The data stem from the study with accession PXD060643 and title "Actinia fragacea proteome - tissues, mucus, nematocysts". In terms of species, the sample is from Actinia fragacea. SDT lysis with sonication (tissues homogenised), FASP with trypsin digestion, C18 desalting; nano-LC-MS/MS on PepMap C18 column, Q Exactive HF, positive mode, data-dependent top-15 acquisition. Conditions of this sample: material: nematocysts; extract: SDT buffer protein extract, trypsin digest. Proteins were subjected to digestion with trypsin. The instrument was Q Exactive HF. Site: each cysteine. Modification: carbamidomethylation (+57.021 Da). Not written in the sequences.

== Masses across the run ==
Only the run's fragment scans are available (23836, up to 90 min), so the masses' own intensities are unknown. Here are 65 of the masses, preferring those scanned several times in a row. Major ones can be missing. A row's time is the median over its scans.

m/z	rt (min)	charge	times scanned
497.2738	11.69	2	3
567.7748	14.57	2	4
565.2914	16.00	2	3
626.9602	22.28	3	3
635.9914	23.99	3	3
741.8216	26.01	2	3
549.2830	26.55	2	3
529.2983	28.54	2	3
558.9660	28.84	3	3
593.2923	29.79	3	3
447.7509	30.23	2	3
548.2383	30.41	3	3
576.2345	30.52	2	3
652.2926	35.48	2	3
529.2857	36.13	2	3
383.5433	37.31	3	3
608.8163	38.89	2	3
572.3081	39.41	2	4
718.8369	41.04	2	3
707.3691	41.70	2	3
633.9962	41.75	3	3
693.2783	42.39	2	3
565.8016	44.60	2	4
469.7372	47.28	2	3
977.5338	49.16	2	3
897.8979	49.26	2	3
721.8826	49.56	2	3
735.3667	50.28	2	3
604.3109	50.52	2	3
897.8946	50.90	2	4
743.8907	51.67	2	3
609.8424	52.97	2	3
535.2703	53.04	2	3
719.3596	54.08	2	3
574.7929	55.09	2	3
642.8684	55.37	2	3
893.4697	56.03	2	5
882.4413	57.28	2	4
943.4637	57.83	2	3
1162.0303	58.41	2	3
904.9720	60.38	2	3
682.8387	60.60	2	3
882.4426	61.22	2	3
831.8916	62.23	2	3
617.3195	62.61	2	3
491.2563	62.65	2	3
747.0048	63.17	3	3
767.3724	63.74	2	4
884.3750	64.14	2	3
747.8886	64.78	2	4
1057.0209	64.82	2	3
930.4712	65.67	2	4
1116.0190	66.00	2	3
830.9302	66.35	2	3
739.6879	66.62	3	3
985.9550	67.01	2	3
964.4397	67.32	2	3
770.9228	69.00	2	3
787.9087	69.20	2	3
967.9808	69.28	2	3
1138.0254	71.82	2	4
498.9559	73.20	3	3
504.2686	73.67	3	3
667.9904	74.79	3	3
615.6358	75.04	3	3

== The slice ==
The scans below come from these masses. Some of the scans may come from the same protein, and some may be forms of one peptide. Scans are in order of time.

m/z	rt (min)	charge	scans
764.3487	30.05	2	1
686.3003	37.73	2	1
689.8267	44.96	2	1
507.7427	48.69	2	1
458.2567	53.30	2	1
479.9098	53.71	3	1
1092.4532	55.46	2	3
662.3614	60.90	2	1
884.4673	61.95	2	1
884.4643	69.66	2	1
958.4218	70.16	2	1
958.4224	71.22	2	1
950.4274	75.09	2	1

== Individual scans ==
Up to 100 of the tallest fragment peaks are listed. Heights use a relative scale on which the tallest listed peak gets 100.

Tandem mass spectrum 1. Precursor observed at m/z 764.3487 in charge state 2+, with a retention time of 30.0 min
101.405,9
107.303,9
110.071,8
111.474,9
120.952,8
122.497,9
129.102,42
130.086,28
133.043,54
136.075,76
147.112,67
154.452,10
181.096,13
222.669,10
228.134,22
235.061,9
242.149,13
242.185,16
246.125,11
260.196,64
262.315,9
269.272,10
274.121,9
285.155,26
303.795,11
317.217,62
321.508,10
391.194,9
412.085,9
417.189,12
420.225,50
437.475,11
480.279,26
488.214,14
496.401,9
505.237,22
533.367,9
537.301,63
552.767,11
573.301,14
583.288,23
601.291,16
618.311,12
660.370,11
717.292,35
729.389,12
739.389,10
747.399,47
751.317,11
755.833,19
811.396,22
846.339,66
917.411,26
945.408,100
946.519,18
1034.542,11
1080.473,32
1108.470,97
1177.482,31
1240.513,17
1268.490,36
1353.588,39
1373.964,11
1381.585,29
Putative IDs:
- RMEANDEVYCLK [almost certain]
Fragment annotation:
mz,ion
129.102,y(1)-H2O
130.086,y(1)-NH3
133.043,Imm-C(cam)
136.075,Imm-Y
147.112,y(1)
242.185,y(2)-H2O
246.125,internal CL-CO
260.196,y(2)
274.121,internal CL
417.189,b(3)
420.225,y(3)
583.288,y(4)
717.292,b(6)
755.833,prec-NH3²⁺
811.396,y(6)
846.339,b(7)
917.411,a(8)
945.408,b(8)
1080.473,a(9)
1108.470,b(9)
1268.490,b(10)
1353.588,y(11)-H2O
1381.585,b(11)

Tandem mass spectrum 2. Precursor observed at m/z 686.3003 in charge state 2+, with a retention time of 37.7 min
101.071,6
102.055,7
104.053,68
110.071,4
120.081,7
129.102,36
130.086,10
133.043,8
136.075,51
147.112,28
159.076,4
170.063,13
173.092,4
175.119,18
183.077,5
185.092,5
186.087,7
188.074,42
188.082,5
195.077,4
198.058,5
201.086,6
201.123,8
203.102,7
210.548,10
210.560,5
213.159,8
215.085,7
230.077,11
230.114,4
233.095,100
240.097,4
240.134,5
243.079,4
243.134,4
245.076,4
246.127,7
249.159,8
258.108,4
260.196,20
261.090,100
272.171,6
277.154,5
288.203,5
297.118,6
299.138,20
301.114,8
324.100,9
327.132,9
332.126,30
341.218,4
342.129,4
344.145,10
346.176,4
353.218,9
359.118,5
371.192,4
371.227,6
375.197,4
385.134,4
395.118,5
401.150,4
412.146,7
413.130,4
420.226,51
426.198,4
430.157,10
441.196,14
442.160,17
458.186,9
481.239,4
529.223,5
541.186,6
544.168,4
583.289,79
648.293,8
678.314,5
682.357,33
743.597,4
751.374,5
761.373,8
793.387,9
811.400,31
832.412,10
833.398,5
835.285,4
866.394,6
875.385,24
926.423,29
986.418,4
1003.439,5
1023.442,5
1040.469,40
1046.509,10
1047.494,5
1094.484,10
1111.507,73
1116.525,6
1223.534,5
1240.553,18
Against scan 1, the neutral mass is about 156.10 Da lighter. The peaks in common include that scan's y(1), y(2), y(3), y(4) and y(6). Moved by the same mass: that scan's b(3) to 261.090 (b(2) here).
Putative IDs:
- MEANDEVYCLK [almost certain]
Fragment annotation:
mz,ion
102.055,Imm-E
104.053,Imm-M
129.102,y(1)-H2O
130.086,y(1)-NH3
133.043,Imm-C(cam)
136.075,Imm-Y
147.112,y(1)
173.092,internal EA-CO
183.077,internal EA-H2O
186.087,internal AN
201.086,internal EA
230.077,internal ND
233.095,a(2)
243.079,b(2)-H2O
245.076,internal DE
260.196,y(2)
261.090,b(2)
301.114,internal AND
324.100,internal YC
332.126,b(3)
344.145,internal DEV
359.118,internal NDE
420.226,y(3)
430.157,internal EAND
458.186,internal NDEV
544.168,b(5)-NH3
583.289,y(4)
682.357,y(5)
793.387,y(6)-H2O
811.400,y(6)
926.423,y(7)
1023.442,y(8)-NH3
1040.469,y(8)
1094.484,y(9)-NH3
1111.507,y(9)
1240.553,y(10)

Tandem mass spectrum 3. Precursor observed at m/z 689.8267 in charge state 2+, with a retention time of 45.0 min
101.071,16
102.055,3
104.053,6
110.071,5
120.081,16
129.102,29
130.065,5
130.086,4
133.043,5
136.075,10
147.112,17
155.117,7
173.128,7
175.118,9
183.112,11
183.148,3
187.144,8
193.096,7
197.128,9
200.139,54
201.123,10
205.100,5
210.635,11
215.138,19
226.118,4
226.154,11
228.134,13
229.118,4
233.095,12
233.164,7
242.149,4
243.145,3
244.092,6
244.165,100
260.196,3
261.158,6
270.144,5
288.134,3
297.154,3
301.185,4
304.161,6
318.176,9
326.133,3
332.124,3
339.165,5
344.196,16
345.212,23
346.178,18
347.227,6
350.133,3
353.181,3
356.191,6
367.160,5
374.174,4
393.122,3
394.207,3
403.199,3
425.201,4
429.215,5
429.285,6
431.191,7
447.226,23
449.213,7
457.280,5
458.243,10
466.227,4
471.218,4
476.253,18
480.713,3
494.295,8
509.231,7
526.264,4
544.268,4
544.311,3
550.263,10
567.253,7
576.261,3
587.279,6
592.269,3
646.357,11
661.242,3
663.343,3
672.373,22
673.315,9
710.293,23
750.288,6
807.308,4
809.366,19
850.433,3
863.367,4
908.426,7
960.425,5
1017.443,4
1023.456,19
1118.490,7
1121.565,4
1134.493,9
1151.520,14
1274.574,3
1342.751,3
Putative IDs:
- NLQDVVCTMGNK [almost certain]
Fragment annotation:
mz,ion
101.071,Imm-Q
104.053,Imm-M
129.102,y(1)-H2O
130.086,y(1)-NH3
133.043,Imm-C(cam)
147.112,y(1)
200.139,a(2)
228.134,b(2)
243.145,y(2)-H2O
261.158,y(2)
318.176,y(3)
339.165,b(3)-NH3
356.191,b(3)
393.122,internal CTM
449.213,y(4)
471.218,b(4)
550.263,y(5)
567.253,y(10)-H2O²⁺
576.261,y(10)²⁺
710.293,y(6)
809.366,y(7)
908.426,y(8)
1023.456,y(9)
1118.490,b(10)
1134.493,y(10)-NH3
1151.520,y(10)

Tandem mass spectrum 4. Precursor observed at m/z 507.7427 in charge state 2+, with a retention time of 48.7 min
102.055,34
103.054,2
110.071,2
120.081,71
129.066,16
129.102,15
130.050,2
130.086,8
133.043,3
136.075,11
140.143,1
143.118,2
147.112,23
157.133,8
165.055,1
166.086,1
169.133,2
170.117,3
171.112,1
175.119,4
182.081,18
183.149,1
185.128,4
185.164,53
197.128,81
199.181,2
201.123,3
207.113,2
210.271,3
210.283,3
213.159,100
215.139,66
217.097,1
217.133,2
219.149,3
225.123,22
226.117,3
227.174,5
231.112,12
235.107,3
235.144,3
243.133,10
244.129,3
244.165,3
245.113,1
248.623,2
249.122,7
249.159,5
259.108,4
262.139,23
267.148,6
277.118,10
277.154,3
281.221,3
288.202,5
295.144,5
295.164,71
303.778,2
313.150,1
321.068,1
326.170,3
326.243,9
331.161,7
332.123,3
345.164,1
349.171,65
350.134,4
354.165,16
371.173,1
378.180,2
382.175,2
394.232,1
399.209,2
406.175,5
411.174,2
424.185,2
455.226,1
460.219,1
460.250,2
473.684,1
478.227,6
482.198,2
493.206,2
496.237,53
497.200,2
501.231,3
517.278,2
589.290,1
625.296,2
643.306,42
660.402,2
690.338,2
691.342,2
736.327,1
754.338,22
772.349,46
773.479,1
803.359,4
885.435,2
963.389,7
Putative IDs:
- EIEFFSDK [almost certain]
Fragment annotation:
mz,ion
102.055,a(1)
120.081,Imm-F
129.102,y(1)-H2O
130.086,y(1)-NH3
147.112,y(1)
207.113,internal FS-CO
215.139,a(2)
217.097,internal FS-H2O
225.123,b(2)-H2O
235.107,internal FS
243.133,b(2)
244.129,y(2)-H2O
245.113,y(2)-NH3
248.623,y(4)²⁺
249.122,internal EF-CO
259.108,internal EF-H2O
262.139,y(2)
267.148,internal FF-CO
277.118,internal EF
295.144,internal FF
313.150,y(5)-H2O²⁺
331.161,y(3)-H2O
332.123,internal FSD-H2O
349.171,y(3)
350.134,internal FSD
354.165,b(3)-H2O
382.175,internal FFS
406.175,internal EFF-H2O
424.185,internal EFF
478.227,y(4)-H2O
496.237,y(4)
497.200,internal FFSD
501.231,b(4)-H2O
625.296,y(5)-H2O
643.306,y(5)
754.338,y(6)-H2O
772.349,y(6)
885.435,y(7)

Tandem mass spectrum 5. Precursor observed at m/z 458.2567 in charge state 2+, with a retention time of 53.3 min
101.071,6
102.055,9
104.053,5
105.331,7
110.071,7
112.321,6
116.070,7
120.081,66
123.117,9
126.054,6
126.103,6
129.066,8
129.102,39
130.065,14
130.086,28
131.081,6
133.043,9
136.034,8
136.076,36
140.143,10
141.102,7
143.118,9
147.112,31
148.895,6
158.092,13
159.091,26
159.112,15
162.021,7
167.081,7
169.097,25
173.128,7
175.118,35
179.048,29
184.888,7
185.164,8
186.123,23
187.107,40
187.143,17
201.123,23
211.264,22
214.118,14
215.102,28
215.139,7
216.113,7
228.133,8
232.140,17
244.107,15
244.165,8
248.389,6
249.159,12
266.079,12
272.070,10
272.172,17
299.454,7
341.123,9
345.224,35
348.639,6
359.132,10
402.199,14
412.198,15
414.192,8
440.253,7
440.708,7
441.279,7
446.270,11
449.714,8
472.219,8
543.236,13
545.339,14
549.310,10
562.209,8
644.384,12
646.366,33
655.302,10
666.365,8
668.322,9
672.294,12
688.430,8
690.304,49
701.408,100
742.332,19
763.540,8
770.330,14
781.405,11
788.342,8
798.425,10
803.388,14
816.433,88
Putative IDs:
- VDGWLLGR [almost certain]
Fragment annotation:
mz,ion
158.092,y(1)-NH3
159.091,Imm-W
175.118,y(1)
187.107,a(2)
215.102,b(2)
232.140,y(2)
345.224,y(3)
359.132,internal DGW
441.279,y(4)-NH3
472.219,internal DGWL
644.384,y(5)
666.365,b(6)-H2O
701.408,y(6)
798.425,y(7)-H2O
816.433,y(7)

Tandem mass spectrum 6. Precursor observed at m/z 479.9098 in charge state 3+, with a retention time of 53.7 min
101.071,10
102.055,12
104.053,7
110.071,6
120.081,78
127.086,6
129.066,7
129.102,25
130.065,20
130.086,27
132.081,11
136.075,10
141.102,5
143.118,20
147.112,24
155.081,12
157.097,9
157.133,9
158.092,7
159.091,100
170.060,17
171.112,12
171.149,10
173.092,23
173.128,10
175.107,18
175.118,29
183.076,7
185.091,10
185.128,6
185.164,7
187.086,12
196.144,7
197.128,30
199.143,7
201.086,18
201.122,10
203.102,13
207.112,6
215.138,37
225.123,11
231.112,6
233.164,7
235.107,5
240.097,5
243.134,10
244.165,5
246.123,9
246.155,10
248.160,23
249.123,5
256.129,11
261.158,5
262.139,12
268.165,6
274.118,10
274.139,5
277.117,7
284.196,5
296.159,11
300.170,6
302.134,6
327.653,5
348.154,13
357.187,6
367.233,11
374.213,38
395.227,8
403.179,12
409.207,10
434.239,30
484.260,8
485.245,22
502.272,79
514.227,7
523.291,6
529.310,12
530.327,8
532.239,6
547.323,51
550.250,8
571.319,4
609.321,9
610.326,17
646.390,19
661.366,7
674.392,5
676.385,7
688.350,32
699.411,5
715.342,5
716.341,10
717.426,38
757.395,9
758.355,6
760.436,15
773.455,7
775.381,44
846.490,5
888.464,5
Putative IDs:
- TTAEFLSWQQAR [almost certain]
Fragment annotation:
mz,ion
101.071,Imm-Q
102.055,Imm-E
120.081,Imm-F
158.092,y(1)-NH3
159.091,Imm-W
175.107,a(2)
175.118,y(1)
185.091,b(2)-H2O
203.102,b(2)
246.155,y(2)
256.129,b(3)-H2O
274.139,b(3)
302.134,internal TAE
348.154,internal AEF
357.187,y(3)-NH3
374.213,y(3)
403.179,b(4)
484.260,y(4)-H2O
485.245,y(4)-NH3
502.272,y(4)
532.239,b(5)-H2O
550.250,b(5)
688.350,y(5)
758.355,y(6)-NH3
775.381,y(6)
888.464,y(7)

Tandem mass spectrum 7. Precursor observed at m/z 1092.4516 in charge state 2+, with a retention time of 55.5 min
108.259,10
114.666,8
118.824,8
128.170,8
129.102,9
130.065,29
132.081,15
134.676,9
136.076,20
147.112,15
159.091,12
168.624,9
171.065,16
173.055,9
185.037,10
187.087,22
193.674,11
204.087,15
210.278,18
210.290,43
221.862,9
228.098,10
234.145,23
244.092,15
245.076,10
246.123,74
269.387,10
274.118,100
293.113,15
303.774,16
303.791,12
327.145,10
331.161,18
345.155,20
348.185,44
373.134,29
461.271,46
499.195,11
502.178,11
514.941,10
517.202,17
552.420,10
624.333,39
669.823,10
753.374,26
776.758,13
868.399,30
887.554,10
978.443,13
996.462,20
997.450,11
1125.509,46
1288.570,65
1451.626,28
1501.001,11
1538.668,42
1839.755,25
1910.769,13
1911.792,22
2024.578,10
Putative IDs:
- SWAGDESYYEQDEYLNSK [almost certain]
Fragment annotation:
mz,ion
129.102,y(1)-H2O
136.076,Imm-Y
147.112,y(1)
159.091,Imm-W
173.055,internal GD
234.145,y(2)
244.092,internal QD
245.076,internal DE
246.123,a(2)
274.118,b(2)
293.113,internal YE
327.145,b(3)-H2O
331.161,y(3)-NH3
345.155,b(3)
348.185,y(3)
373.134,internal EQD
461.271,y(4)
499.195,b(5)-H2O
502.178,internal EQDE
517.202,b(5)
624.333,y(5)
753.374,y(6)
868.399,y(7)
978.443,y(8)-H2O
996.462,y(8)
1125.509,y(9)
1288.570,y(10)
1451.626,y(11)
1538.668,y(12)
1839.755,y(15)
1910.769,y(16)

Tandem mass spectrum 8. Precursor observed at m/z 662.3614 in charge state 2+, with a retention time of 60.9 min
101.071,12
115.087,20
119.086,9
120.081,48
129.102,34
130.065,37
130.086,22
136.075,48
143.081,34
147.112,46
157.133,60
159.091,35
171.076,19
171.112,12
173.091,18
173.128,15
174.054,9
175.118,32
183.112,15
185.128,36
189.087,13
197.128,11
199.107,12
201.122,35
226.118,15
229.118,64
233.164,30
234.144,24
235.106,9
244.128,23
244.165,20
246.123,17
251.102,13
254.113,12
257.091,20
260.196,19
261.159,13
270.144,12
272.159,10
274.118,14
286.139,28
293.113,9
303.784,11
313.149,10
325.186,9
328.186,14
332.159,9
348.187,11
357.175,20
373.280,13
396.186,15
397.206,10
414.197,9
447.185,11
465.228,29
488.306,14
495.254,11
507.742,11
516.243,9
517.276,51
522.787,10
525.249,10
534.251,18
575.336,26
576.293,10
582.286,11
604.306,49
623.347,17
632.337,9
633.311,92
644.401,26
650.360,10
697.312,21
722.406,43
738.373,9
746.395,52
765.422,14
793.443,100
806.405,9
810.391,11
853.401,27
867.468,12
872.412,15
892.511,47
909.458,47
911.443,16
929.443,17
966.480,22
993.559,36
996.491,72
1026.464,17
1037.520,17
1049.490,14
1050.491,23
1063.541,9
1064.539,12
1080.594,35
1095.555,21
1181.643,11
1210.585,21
Putative IDs:
- AATSTVAFSDLLK [almost certain]
Fragment annotation:
mz,ion
115.087,a(2)
120.081,Imm-F
129.102,y(1)-H2O
130.086,y(1)-NH3
143.081,b(2)
147.112,y(1)
226.118,b(3)-H2O
244.128,b(3)
260.196,y(2)
272.159,internal TVA
313.149,b(4)-H2O
373.280,y(3)
414.197,b(5)-H2O
488.306,y(4)
575.336,y(5)
722.406,y(6)
793.443,y(7)
892.511,y(8)
993.559,y(9)
1080.594,y(10)
1181.643,y(11)

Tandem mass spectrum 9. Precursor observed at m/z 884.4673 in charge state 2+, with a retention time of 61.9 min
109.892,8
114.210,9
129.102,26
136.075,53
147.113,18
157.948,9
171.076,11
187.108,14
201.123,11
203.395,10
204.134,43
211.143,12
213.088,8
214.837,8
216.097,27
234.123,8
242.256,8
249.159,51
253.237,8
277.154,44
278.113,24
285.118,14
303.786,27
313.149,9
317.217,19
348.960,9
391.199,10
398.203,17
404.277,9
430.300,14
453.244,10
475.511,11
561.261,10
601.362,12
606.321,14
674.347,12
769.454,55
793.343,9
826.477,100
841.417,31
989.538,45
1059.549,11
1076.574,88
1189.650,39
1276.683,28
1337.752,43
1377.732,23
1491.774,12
Putative IDs:
- LYNTSLSYGPAGNLLGK [almost certain]
Fragment annotation:
mz,ion
129.102,y(1)-H2O
136.075,Imm-Y
147.113,y(1)
187.108,y(2)-NH3
201.123,internal SL
204.134,y(2)
216.097,internal NT
249.159,a(2)
277.154,b(2)
278.113,internal YN
317.217,y(3)
391.199,b(3)
430.300,y(4)
453.244,internal PAGNL
561.261,b(5)-H2O
601.362,y(6)
674.347,b(6)-H2O
769.454,y(8)
826.477,y(9)
989.538,y(10)
1059.549,y(11)-NH3
1076.574,y(11)
1189.650,y(12)
1276.683,y(13)
1377.732,y(14)
1491.774,y(15)

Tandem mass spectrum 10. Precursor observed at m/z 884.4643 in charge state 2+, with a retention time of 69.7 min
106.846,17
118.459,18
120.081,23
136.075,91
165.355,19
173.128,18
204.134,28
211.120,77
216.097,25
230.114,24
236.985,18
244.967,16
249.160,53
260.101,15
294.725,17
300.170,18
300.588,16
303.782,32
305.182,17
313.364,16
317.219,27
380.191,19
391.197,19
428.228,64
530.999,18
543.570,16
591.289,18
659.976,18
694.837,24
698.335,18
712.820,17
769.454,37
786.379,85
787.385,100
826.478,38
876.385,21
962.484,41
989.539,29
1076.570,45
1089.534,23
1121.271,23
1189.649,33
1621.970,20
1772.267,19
The same precursor as scan 9, but 8 min later. Recurring here: that scan's b(3), y(2), y(3), y(8), y(9), y(10), y(11) and y(12).
Putative IDs:
- LYNTSLSYGPAGNLLGK [almost certain]
Fragment annotation:
mz,ion
136.075,Imm-Y
204.134,y(2)
249.160,a(2)
317.219,y(3)
391.197,b(3)
769.454,y(8)
826.478,y(9)
989.539,y(10)
1076.570,y(11)
1189.649,y(12)

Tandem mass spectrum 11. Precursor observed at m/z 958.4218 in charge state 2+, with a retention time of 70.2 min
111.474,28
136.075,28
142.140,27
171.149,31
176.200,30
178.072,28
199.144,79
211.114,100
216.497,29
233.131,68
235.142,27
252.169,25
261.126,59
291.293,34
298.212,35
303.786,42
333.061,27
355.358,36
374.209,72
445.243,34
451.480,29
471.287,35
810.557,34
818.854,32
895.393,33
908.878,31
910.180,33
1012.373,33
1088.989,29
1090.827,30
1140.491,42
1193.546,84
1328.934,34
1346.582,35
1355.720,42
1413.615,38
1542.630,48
Putative IDs:
- M(ox)LLEASDFYENNYYK [highly likely]
Fragment annotation:
mz,ion
136.075,Imm-Y
233.131,a(2)
261.126,b(2)
374.209,b(3)
1140.491,y(8)
1542.630,y(12)

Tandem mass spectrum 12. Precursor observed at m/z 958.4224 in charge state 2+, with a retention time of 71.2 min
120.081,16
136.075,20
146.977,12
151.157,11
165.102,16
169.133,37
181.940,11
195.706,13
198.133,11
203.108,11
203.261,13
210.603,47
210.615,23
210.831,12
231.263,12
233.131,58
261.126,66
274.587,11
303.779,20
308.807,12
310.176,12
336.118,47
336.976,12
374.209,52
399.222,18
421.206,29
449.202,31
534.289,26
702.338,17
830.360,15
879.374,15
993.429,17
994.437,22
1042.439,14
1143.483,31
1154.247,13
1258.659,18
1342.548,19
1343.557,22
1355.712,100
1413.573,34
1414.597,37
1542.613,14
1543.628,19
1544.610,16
The same precursor as scan 11. The peaks in common include that scan's b(2), b(3) and y(12).
Putative IDs:
- M(ox)LLEASDFYENNYYK [almost certain]
Fragment annotation:
mz,ion
120.081,Imm-F
136.075,Imm-Y
233.131,a(2)
261.126,b(2)
310.176,y(2)
374.209,b(3)
830.360,y(6)
993.429,y(7)
1342.548,y(10)
1343.557,y(10) iso1
1413.573,y(11)
1542.613,y(12)
1543.628,y(12) iso1

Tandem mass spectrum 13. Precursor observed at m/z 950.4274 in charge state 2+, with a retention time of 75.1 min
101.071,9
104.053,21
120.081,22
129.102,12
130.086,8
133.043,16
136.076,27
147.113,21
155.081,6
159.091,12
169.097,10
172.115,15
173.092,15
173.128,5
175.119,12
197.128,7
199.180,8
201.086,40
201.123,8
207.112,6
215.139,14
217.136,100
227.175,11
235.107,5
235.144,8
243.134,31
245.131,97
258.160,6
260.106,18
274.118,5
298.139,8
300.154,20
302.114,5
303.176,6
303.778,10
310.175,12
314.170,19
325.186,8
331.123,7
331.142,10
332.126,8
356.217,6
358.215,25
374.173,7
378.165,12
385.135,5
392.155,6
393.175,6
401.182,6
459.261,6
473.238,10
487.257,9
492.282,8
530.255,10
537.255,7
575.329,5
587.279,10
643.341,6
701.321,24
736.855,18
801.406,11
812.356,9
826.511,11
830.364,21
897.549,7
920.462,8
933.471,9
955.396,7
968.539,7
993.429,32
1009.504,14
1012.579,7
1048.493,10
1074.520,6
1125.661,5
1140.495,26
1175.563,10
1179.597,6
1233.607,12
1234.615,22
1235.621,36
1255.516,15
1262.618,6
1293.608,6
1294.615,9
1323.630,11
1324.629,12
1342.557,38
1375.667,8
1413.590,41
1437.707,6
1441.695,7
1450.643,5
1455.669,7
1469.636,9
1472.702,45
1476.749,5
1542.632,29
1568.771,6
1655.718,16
Relative to scan 11, this peptide measures about 15.99 Da lighter. Shared peaks include that scan's y(8) and y(12). Shifted by that mass: scan 11's b(2) to 245.131, b(3) to 358.215.
Putative IDs:
- MLLEASDFYENNYYK [almost certain]
Fragment annotation:
mz,ion
104.053,Imm-M
120.081,Imm-F
129.102,y(1)-H2O
130.086,y(1)-NH3
136.076,Imm-Y
147.113,y(1)
173.092,internal EA-CO
199.180,internal LL-CO
201.086,internal EA
215.139,internal LE-CO
217.136,a(2)
227.175,internal LL
243.134,internal LE
245.131,b(2)
310.175,y(2)
314.170,internal LEA
356.217,internal LLE
358.215,b(3)
392.155,internal NNY
459.261,a(4)
473.238,y(3)
487.257,b(4)
587.279,y(4)
701.321,y(5)
812.356,y(6)-H2O
830.364,y(6)
993.429,y(7)
1140.495,y(8)
1255.516,y(9)
1342.557,y(10)
1413.590,y(11)
1542.632,y(12)
1655.718,y(13)

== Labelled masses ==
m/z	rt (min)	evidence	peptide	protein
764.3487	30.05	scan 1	RMEANDEVYCLK	Uncharacterized protein LOC116303434 isoform X1 (A0A6P8IP60)
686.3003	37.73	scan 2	MEANDEVYCLK	Uncharacterized protein LOC116303434 isoform X1 (A0A6P8IP60)
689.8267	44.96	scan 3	NLQDVVCTMGNK	non-specific serine/threonine protein kinase (A0A6P8INW3)
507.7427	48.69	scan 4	EIEFFSDK	Uncharacterized protein LOC116303434 isoform X1 (A0A6P8IP60)
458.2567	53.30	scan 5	VDGWLLGR	non-specific serine/threonine protein kinase (A0A6P8INW3)
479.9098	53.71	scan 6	TTAEFLSWQQAR	Uncharacterized protein LOC116303434 isoform X1 (A0A6P8IP60)
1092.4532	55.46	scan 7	SWAGDESYYEQDEYLNSK	Uncharacterized protein LOC116303434 isoform X1 (A0A6P8IP60)
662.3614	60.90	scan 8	AATSTVAFSDLLK	Uncharacterized protein LOC116303434 isoform X1 (A0A6P8IP60)
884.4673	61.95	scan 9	LYNTSLSYGPAGNLLGK	omega-amidase (A0A6P8ISN6)
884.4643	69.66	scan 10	LYNTSLSYGPAGNLLGK	omega-amidase (A0A6P8ISN6)
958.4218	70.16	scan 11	M(ox)LLEASDFYENNYYK	Uncharacterized protein LOC116303434 isoform X1 (A0A6P8IP60)
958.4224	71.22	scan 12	M(ox)LLEASDFYENNYYK	Uncharacterized protein LOC116303434 isoform X1 (A0A6P8IP60)
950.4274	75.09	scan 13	MLLEASDFYENNYYK	Uncharacterized protein LOC116303434 isoform X1 (A0A6P8IP60)

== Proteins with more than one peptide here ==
- Scans 1, 2, 4, 6, 7, 8, 11, 12 and 13: 7 peptides of Uncharacterized protein LOC116303434 isoform X1 (LOC116303434, A0A6P8IP60, Actinia tenebrosa). These scans cover residues 250-262, 337-344, 424-438, 464-487 and 544-561 of its 720 residues.
- Scans 3 and 5: 2 peptides of non-specific serine/threonine protein kinase (LOC116303209, A0A6P8INW3, Actinia tenebrosa). These scans cover residues 395-406 and 872-879 of its 1606 residues.